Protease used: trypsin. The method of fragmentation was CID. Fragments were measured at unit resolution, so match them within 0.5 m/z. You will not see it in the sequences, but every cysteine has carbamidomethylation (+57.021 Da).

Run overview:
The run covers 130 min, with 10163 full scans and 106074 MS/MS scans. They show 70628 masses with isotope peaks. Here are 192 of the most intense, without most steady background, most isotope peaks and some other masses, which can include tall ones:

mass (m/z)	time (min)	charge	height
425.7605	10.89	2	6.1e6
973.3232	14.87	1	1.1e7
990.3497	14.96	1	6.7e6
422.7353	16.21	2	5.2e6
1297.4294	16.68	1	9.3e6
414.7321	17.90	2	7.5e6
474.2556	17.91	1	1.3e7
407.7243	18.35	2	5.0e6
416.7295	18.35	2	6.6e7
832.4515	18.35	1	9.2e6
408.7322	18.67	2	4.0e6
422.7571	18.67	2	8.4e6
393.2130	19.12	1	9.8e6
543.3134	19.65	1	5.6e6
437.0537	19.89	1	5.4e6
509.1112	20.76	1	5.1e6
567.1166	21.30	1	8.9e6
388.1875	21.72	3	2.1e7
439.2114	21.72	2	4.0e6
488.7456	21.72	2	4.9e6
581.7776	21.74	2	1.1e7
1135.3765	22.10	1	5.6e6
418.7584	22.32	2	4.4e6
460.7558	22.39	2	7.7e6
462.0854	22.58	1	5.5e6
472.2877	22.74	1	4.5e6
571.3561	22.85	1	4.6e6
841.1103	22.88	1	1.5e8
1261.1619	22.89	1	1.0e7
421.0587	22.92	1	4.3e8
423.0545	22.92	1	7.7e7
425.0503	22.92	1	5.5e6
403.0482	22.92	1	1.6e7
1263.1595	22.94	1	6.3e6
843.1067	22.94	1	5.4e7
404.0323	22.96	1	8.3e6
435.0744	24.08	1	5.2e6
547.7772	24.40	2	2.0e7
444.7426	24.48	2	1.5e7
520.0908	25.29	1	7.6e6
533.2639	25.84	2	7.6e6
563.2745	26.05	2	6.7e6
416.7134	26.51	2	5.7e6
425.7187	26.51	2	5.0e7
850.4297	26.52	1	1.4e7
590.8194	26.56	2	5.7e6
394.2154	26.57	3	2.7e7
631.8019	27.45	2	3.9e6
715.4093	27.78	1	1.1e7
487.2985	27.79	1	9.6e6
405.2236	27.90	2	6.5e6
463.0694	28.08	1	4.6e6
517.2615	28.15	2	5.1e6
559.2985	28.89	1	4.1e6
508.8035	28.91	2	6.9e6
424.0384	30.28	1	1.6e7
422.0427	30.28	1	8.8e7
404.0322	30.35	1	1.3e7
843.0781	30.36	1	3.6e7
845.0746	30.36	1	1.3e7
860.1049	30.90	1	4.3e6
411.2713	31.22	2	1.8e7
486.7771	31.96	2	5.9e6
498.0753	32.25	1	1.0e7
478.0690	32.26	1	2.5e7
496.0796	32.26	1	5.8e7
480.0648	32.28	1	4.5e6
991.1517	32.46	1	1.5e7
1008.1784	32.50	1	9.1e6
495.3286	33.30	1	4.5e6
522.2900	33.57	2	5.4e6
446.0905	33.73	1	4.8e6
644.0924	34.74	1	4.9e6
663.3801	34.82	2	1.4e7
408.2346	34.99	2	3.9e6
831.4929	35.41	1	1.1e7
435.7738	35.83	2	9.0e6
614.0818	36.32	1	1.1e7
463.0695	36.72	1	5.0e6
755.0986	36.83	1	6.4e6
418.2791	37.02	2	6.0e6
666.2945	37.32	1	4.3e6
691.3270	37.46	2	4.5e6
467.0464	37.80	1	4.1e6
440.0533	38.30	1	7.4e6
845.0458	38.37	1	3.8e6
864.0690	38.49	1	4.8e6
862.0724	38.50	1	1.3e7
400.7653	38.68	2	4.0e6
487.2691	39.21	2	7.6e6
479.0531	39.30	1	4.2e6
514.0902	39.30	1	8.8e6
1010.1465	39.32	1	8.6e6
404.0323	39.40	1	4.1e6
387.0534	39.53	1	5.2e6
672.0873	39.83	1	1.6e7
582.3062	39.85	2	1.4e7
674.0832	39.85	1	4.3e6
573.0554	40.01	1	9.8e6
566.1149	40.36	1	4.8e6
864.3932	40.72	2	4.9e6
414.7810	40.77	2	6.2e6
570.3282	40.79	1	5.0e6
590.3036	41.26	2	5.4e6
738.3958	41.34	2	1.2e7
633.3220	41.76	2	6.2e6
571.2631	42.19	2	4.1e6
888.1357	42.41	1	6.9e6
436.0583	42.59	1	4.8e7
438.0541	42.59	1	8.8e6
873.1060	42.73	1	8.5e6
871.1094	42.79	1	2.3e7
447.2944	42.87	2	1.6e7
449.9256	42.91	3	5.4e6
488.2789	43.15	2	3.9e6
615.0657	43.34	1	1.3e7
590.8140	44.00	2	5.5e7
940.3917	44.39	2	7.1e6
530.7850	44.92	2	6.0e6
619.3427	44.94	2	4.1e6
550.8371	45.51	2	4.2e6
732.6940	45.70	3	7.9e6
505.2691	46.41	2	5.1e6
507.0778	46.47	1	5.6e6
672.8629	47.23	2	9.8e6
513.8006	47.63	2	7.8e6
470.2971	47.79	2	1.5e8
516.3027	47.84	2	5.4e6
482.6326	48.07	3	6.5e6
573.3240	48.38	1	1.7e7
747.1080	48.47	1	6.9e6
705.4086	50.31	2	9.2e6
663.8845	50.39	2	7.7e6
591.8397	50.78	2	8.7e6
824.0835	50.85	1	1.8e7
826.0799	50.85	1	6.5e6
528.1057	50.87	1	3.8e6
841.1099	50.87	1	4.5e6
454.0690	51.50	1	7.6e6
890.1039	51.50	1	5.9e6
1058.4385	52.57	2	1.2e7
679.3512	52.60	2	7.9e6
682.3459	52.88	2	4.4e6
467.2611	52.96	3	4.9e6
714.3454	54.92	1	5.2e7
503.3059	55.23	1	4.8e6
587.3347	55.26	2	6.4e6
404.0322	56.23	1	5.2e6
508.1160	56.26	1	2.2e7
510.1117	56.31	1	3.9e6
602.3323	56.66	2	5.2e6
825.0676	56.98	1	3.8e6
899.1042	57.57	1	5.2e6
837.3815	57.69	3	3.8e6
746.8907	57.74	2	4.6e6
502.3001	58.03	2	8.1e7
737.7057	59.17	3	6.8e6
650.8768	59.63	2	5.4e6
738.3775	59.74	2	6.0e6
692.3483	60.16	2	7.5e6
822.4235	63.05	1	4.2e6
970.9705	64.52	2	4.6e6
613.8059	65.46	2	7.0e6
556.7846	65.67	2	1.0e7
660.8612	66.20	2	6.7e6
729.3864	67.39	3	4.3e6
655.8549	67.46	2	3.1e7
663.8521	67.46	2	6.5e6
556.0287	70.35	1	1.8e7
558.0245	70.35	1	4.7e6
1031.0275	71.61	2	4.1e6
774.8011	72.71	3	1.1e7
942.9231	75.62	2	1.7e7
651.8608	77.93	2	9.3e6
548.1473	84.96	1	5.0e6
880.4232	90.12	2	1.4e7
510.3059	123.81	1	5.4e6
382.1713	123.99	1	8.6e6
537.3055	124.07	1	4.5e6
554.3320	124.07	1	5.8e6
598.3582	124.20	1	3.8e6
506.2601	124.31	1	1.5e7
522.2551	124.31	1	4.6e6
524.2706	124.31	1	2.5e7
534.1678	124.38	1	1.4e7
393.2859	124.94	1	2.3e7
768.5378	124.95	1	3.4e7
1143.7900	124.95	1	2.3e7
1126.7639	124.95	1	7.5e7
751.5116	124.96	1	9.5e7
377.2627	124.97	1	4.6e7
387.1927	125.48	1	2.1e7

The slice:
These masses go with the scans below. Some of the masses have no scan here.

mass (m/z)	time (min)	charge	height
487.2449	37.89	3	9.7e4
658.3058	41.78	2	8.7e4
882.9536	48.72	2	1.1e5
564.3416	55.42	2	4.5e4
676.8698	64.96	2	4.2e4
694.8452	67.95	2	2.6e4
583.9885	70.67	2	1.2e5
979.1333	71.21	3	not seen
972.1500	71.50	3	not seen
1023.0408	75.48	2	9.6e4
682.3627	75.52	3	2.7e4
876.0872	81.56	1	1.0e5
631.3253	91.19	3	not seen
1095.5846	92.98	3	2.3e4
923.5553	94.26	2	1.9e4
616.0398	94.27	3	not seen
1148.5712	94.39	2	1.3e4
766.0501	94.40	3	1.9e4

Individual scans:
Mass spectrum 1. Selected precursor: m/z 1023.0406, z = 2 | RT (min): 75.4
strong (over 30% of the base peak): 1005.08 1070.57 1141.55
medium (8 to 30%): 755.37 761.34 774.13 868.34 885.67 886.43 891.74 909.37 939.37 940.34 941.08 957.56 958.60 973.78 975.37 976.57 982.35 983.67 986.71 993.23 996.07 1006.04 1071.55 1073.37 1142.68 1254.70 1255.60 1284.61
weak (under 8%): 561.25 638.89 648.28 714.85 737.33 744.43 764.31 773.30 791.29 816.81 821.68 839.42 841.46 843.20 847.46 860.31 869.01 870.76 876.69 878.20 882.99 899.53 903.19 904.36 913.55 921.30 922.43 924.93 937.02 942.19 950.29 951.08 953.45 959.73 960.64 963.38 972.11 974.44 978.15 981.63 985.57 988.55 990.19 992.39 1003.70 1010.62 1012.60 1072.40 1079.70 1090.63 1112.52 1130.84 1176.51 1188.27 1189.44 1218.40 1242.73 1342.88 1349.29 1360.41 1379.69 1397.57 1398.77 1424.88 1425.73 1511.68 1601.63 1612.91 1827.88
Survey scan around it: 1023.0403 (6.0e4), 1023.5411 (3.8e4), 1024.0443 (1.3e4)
Possible identities:
#1 GGSSGSTSGLLAPLVLSDDLAK | 99%
Fragment matches: 561.25 y5+; 648.28 y6+; 761.34 y7+; 773.30 b10-H2O+; 791.29 b10+; 860.31 y8+; 886.43 b11-H2O+; 904.36 b11+; 975.37 b12+; 1070.57 y10+; 1071.55 y10+ isotope; 1141.55 y11+; 1142.68 y11+ isotope; 1254.70 y12+; 1255.60 y12+ isotope; 1284.61 b15+; 1379.69 b16-H2O+; 1424.88 y14+; 1612.91 y16+; 1827.88 b20+

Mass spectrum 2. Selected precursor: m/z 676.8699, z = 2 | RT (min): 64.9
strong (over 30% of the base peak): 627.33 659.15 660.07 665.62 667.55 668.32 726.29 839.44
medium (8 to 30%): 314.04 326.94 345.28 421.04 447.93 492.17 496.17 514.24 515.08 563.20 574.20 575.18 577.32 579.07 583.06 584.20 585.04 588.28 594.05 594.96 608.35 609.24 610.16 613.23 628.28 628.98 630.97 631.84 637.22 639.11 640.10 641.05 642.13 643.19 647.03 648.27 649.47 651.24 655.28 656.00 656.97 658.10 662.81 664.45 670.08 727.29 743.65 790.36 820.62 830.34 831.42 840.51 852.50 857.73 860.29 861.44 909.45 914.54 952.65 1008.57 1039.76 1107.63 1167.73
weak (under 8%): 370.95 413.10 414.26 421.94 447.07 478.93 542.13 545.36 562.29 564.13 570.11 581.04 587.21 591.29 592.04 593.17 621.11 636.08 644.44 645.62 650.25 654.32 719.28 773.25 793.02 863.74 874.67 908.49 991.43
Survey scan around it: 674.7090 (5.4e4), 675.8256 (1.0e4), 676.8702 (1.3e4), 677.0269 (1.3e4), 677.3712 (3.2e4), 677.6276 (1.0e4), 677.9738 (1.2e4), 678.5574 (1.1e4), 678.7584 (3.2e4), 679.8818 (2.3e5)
Possible identities:
#1 GQQSLIYAFVAR | 99%
Fragment matches: 314.04 b3+; 345.28 y3+; 492.17 y4+; 496.17 b5-H2O+; 514.24 b5+; 563.20 y5+; 564.13 y5+ isotope; 609.24 b6-H2O+; 627.33 b6+; 628.28 b6+ isotope; 648.27 y11++; 667.55 precursor-H2O++; 726.29 y6+; 727.29 y6+ isotope; 773.25 b7-NH3+; 790.36 b7+; 839.44 y7+; 840.51 y7+ isotope; 861.44 b8+; 991.43 b9-NH3+; 1167.73 y10+

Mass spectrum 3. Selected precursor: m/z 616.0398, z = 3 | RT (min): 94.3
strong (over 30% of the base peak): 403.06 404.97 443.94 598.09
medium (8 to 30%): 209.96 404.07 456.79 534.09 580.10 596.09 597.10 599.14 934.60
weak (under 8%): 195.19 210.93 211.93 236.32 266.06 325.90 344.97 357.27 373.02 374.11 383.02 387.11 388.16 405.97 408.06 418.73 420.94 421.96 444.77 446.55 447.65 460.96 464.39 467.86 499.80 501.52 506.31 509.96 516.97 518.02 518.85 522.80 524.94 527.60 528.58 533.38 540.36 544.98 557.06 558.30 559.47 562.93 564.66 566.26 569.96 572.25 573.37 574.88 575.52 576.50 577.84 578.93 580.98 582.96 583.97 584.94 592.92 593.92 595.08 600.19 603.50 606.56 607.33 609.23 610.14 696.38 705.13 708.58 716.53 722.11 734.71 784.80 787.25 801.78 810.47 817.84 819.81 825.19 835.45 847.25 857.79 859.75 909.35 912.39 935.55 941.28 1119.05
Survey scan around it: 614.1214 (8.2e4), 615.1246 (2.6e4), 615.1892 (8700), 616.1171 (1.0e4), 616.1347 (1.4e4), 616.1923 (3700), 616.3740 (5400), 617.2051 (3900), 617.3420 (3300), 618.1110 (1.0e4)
Possible identities:
#1 LILVDPALVPVLDEALR | 90%
Fragment matches: 456.79 y8++; 506.31 y9++; 562.93 y10++; 598.09 y11++; 810.47 y15++; 912.39 y8+; 934.60 b9+; 935.55 b9+ isotope

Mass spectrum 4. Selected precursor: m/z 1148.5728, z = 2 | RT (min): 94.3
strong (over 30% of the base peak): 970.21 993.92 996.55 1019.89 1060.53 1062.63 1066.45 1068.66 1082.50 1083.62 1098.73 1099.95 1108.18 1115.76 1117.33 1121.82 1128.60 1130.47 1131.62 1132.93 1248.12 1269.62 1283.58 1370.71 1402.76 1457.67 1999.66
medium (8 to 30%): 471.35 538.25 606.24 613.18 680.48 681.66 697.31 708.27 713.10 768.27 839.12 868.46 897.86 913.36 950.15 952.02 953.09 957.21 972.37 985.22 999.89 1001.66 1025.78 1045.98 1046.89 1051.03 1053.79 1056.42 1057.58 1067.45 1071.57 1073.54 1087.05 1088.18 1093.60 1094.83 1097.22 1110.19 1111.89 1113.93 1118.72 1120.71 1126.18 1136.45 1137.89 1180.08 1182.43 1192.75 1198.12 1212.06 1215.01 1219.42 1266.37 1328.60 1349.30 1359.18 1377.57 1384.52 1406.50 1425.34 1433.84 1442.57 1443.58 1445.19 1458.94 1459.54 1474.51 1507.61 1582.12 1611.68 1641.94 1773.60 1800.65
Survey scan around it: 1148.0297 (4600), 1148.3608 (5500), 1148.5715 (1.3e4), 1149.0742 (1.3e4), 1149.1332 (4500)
Possible identities:
#1 IADELLALSSAELDDYSALMR | 90%
Fragment matches: 970.21 y8+; 1283.58 y11+; 1370.71 y12+; 1457.67 y13+; 1641.94 y15+

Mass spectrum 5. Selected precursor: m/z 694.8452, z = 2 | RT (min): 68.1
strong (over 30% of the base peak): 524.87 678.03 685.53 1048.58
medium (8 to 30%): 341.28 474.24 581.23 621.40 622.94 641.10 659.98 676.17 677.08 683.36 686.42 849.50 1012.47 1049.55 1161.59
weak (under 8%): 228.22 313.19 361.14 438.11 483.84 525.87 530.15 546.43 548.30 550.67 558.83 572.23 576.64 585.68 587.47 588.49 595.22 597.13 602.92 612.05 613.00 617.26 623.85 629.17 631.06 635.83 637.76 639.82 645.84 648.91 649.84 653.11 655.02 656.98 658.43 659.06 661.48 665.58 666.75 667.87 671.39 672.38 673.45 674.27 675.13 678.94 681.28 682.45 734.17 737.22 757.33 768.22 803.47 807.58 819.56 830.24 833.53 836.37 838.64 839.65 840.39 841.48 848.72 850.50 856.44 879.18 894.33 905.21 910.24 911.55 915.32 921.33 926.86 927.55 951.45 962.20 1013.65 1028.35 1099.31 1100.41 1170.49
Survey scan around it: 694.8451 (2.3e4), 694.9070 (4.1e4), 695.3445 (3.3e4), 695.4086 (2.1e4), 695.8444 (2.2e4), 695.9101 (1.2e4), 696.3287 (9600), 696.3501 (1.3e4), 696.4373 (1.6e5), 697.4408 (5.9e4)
Possible identities:
#1 FAASYDLFLADR | 90%
Fragment matches: 361.14 y3+; 474.24 y4+; 621.40 y5+; 685.53 precursor-H2O++; 768.22 b7+; 849.50 y7+; 850.50 y7+ isotope; 915.32 b8+; 1012.47 y8+; 1013.65 y8+ isotope; 1170.49 y10+

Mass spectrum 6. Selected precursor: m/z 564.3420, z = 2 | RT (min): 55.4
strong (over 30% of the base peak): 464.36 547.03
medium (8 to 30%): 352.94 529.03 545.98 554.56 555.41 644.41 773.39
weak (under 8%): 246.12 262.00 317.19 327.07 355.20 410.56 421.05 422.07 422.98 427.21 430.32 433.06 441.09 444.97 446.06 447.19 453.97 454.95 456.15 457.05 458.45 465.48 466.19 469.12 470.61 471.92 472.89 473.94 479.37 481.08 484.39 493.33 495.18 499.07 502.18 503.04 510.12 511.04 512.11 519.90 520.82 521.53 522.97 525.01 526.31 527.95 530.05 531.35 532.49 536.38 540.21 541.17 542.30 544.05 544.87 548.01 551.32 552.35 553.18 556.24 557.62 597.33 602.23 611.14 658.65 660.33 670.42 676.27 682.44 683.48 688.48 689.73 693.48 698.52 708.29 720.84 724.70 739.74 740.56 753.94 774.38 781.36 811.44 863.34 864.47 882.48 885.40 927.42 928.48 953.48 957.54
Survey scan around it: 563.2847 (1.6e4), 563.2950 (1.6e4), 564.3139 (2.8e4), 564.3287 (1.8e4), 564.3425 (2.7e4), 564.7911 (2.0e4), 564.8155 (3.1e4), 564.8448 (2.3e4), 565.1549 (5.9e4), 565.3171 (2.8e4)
Possible identities:
#1 VAALELTLAAR | 99%
Fragment matches: 246.12 y2+; 317.19 y3+; 355.20 b4+; 430.32 y4+; 531.35 y5+; 555.41 precursor-H2O++; 597.33 b6+; 644.41 y6+; 773.39 y7+; 774.38 y7+ isotope; 811.44 b8+; 864.47 b9-H2O+; 882.48 b9+; 953.48 b10+; 957.54 y9+

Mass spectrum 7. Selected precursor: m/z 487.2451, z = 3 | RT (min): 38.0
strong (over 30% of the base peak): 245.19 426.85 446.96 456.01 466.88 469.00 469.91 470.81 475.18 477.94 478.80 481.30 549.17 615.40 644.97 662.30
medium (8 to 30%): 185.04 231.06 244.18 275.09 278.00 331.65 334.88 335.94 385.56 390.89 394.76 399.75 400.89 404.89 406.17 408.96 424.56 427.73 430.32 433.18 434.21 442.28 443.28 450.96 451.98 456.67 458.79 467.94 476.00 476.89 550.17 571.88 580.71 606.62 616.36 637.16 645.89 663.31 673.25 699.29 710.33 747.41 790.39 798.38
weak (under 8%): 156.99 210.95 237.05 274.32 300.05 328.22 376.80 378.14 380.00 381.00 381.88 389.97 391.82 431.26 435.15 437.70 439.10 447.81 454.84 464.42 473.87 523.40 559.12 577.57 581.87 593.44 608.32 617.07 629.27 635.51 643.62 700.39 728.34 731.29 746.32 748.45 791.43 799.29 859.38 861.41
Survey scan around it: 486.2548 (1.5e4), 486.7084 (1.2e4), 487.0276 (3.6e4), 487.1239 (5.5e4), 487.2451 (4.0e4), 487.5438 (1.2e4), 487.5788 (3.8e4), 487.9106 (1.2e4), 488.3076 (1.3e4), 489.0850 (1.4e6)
Possible identities:
#1 DDSGKPVVLDCVR | 99%
Fragment matches: 231.06 b2+; 300.05 b3-H2O+; 399.75 b8++; 434.21 y3+; 435.15 y3+ isotope; 456.01 b9++; 481.30 precursor-H2O+++; 549.17 y4+; 550.17 y4+ isotope; 571.88 y10++; 615.40 y11++; 662.30 y5+; 663.31 y5+ isotope; 699.29 b7+; 700.39 b7+ isotope; 798.38 b8+; 799.29 b8+ isotope

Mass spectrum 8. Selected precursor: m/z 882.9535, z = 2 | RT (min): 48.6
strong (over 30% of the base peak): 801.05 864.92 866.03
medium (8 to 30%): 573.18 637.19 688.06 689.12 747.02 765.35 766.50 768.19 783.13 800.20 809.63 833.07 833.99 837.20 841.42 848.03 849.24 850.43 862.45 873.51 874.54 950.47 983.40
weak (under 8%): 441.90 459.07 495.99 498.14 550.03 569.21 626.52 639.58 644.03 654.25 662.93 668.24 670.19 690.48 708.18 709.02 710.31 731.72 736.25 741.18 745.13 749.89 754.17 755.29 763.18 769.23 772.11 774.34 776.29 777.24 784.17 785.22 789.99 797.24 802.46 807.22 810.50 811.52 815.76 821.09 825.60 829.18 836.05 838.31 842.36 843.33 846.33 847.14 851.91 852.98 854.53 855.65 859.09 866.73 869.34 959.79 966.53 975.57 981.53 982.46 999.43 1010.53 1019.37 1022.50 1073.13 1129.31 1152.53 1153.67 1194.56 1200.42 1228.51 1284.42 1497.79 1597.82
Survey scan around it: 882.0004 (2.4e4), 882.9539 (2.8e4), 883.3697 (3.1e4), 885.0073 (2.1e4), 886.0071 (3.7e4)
Possible identities:
#1 APVSEEGLQVTYGSTVK | 55%
Fragment matches: 637.19 y6-NH3+; 654.25 y6+; 670.19 b7+; 765.35 b8-H2O+; 854.53 y8+; 1010.53 b10+; 1152.53 y11+; 1153.67 y11+ isotope; 1497.79 y14+

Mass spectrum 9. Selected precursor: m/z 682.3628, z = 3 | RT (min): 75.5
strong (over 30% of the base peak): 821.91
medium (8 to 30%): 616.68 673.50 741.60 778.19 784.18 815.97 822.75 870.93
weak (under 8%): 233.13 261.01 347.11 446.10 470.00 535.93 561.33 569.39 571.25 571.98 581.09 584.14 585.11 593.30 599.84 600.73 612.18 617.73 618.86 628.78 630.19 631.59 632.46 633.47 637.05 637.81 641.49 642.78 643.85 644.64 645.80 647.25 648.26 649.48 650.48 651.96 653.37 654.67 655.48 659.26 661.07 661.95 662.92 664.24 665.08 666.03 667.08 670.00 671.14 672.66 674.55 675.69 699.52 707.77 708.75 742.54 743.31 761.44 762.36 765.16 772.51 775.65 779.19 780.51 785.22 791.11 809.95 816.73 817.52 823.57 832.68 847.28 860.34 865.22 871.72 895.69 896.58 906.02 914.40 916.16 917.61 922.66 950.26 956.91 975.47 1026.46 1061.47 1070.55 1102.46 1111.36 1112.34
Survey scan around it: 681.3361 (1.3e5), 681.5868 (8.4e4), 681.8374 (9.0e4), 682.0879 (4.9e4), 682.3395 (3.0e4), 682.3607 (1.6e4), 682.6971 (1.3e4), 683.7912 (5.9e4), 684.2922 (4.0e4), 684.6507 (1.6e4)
Possible identities:
#1 GGSSGSTSGLLAPLVLSDDLAK | 90%
Fragment matches: 761.44 y7+; 762.36 y7+ isotope; 975.47 b12+

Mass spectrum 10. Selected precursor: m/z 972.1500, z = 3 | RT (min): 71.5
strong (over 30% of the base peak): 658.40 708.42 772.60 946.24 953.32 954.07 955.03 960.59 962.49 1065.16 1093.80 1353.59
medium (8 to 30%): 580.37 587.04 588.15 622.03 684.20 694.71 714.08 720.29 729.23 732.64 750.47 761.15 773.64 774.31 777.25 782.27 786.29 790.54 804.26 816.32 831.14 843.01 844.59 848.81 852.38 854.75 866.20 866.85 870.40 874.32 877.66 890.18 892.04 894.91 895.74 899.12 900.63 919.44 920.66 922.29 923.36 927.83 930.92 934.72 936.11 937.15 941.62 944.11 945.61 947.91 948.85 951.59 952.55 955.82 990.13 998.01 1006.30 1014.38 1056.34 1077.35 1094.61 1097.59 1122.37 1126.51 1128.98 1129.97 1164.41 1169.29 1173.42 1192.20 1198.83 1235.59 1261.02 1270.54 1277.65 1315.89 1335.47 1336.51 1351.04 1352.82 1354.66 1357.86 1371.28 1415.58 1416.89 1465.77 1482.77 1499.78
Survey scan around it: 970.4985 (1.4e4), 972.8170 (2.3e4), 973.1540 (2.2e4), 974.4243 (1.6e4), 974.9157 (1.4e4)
Possible identities:
#1 (ac)-MEAAAAAAGVQLGTSKPQIATQAEMAEAR | 99%
Fragment matches: 658.40 b7+; 708.42 y13++; 729.23 b8+; 750.47 b16++; 772.60 y14++; 777.25 y7+; 786.29 b9+; 894.91 y17++; 919.44 b19++; 946.24 b20-H2O++; 951.59 y18++; 955.03 b20++; 1065.16 y20++; 1077.35 y10+; 1093.80 y21++; 1126.51 b12+; 1235.59 y25++ or b25++; 1335.47 b27++; 1415.58 y13+; 1499.78 b16+

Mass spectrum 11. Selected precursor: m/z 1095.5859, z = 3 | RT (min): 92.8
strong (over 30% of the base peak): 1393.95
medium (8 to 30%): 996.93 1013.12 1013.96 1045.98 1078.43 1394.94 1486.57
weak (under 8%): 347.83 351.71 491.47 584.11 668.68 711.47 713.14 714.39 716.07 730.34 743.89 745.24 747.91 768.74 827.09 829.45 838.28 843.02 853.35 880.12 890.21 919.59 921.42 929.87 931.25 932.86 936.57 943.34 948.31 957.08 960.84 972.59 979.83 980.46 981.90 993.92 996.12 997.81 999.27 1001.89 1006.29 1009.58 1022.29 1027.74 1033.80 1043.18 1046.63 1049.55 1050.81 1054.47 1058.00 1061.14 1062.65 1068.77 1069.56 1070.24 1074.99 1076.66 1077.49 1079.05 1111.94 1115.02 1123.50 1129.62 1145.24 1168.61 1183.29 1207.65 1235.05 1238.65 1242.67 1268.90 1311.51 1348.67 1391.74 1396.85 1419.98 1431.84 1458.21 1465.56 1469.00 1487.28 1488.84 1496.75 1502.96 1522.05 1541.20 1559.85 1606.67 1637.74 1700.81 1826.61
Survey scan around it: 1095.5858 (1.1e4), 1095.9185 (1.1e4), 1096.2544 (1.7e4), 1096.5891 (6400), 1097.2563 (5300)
Possible identities:
#1 ELAGQPDVDGFLVGGASLKPEFIDIINAATVK | 90%
Fragment matches: 711.47 b7+; 829.45 y8+; 880.12 y16++; 1013.12 y20-H2O++; 1022.29 y20++; 1078.43 y21++; 1129.62 b11+; 1242.67 b12+; 1393.95 y27++; 1486.57 y29++; 1522.05 y30++

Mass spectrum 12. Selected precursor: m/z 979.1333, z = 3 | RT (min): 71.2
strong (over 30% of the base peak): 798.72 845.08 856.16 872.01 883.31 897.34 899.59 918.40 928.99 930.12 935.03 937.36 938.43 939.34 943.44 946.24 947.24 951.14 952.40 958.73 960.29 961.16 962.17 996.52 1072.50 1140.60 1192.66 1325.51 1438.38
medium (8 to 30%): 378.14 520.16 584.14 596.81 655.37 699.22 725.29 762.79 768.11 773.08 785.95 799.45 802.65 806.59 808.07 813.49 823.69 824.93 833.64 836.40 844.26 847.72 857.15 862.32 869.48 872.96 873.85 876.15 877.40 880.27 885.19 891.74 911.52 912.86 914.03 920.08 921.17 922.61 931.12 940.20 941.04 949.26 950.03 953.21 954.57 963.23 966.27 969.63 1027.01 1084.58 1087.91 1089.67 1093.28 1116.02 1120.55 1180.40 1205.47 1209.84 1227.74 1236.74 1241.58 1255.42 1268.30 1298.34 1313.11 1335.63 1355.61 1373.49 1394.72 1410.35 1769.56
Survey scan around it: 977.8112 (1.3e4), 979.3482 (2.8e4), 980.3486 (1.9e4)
Possible identities:
#1 SSELVGLCHVSELSDEPVLDINACYK selected as M+1 | 90%
Fragment matches: 596.81 y10++; 655.37 y5+; 762.79 y13++; 872.01 b16++; 883.31 y7+; 911.52 b17-H2O++; 961.16 b18-H2O++; 996.52 y8+; 1140.60 b21++; 1192.66 y10+; 1313.11 b24++; 1394.72 b25++

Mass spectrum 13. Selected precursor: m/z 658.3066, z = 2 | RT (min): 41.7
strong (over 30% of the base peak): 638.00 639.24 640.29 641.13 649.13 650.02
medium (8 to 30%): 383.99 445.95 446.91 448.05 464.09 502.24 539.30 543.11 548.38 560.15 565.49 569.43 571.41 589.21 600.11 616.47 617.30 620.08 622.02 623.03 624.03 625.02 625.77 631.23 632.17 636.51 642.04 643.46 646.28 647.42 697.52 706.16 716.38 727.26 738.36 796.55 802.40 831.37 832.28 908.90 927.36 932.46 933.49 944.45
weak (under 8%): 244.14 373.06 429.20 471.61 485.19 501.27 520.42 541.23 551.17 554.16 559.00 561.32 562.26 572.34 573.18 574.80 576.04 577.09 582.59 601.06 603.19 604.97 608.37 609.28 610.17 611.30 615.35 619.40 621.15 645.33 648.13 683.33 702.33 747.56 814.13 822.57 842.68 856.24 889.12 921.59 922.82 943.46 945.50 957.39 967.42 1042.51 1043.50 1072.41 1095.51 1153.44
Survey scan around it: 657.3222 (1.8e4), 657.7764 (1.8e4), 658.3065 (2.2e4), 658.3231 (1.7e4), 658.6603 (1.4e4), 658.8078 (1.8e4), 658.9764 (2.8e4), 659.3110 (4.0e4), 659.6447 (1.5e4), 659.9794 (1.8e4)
Possible identities:
#1 YGYTDTLEEPK | 99%
Fragment matches: 244.14 y2+; 373.06 y3+; 383.99 b3+; 502.24 y4+; 548.38 y9++; 600.11 b5+; 615.35 y5+; 649.13 precursor-H2O++; 683.33 b6-H2O+; 716.38 y6+; 831.37 y7+; 832.28 y7+ isotope; 932.46 y8+; 933.49 y8+ isotope; 943.46 b8+; 1072.41 b9+; 1095.51 y9+

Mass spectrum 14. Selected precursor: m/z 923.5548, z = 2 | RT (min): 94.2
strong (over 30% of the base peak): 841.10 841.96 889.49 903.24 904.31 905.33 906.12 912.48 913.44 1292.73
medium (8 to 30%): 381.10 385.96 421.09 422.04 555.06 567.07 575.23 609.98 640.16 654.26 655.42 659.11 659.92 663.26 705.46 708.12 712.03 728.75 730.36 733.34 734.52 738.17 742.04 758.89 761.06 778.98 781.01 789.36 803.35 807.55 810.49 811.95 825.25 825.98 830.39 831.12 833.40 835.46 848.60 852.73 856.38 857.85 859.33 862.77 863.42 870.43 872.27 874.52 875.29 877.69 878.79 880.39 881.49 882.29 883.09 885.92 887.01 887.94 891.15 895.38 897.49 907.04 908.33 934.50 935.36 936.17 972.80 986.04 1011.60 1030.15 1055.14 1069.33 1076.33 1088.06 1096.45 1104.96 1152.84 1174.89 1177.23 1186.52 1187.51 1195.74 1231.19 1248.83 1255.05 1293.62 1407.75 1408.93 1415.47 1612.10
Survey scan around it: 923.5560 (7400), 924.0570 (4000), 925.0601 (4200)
The same neutral mass as scan 3, at another charge and at about the same time. Recurring here: scan 3's b9+, y8+ and y15++.
Possible identities:
#1 LILVDPALVPVLDEALR | 90%
Fragment matches: 810.49 y15++; 835.46 b8+; 912.48 y8+; 934.50 b9+; 1011.60 y9+; 1195.74 y11+; 1292.73 y12+; 1293.62 y12+ isotope; 1407.75 y13+; 1408.93 y13+ isotope

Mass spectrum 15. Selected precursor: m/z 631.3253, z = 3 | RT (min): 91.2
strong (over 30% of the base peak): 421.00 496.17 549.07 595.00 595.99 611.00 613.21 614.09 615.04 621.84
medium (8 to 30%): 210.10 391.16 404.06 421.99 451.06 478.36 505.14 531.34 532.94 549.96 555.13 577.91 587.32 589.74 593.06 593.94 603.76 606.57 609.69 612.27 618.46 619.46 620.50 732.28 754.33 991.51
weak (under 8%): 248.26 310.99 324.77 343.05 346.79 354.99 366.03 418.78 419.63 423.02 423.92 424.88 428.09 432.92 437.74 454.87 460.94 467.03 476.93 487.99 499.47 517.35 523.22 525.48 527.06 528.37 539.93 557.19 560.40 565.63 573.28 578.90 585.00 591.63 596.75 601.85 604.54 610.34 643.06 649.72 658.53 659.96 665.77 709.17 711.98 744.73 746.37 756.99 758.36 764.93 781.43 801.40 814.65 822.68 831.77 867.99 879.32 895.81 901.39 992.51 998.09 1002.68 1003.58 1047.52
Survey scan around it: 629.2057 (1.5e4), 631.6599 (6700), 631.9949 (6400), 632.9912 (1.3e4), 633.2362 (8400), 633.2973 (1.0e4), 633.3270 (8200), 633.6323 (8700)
Possible identities:
#1 YSEFINFPIYLWATK | 90%
Fragment matches: 248.26 y2+; 391.16 y6++; 451.06 b7++; 496.17 y8++; 505.14 y4+; 527.06 b4+; 612.27 a5+; 618.46 y5+; 754.33 b6+; 781.43 y6+; 901.39 b7+; 991.51 y8+; 992.51 y8+ isotope

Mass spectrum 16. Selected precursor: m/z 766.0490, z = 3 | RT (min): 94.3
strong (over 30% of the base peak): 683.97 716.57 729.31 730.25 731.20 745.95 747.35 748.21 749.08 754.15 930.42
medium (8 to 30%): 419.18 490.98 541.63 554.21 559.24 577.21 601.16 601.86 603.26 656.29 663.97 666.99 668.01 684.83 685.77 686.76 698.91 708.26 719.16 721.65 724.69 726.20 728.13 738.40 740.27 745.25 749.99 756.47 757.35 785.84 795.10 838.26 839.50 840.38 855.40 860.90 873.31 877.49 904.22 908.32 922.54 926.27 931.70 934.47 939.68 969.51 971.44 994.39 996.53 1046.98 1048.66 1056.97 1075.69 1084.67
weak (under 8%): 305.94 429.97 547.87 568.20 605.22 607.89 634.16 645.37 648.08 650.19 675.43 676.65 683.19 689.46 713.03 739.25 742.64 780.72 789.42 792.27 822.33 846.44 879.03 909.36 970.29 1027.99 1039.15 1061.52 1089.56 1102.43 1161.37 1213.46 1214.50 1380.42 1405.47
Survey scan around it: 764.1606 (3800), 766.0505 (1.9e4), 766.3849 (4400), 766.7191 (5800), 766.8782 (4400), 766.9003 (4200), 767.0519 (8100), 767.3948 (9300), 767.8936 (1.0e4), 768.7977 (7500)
Possible identities:
#1 IADELLALSSAELDDYSALMR | 99%
Fragment matches: 305.94 y2+; 419.18 y3+; 559.24 y5-H2O+; 577.21 y5+; 663.97 b13++; 685.77 y12++; 726.20 b7+; 729.31 y13++; 740.27 y6+; 785.84 y14++; 838.26 y7-NH3+; 839.50 b8+; 840.38 b8+ isotope; 855.40 y7+; 930.42 b18-H2O++; 934.47 y17++; 939.68 b18++; 1056.97 y19++; 1061.52 b20++; 1213.46 b12+; 1214.50 b12+ isotope

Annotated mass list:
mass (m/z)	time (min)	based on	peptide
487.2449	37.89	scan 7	DDSGKPVVLDCVR
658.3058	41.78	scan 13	YGYTDTLEEPK
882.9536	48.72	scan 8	APVSEEGLQVTYGSTVK (uncertain)
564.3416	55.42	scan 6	VAALELTLAAR
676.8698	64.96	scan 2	GQQSLIYAFVAR
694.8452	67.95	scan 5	FAASYDLFLADR
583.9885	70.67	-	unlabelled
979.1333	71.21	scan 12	SSELVGLCHVSELSDEPVLDINACYK selected as M+1
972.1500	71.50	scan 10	(ac)-MEAAAAAAGVQLGTSKPQIATQAEMAEAR
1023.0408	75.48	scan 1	GGSSGSTSGLLAPLVLSDDLAK
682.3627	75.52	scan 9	GGSSGSTSGLLAPLVLSDDLAK
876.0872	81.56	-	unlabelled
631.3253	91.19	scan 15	YSEFINFPIYLWATK
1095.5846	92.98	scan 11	ELAGQPDVDGFLVGGASLKPEFIDIINAATVK
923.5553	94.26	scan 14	LILVDPALVPVLDEALR
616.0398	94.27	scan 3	LILVDPALVPVLDEALR
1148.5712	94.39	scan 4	IADELLALSSAELDDYSALMR
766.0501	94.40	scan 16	IADELLALSSAELDDYSALMR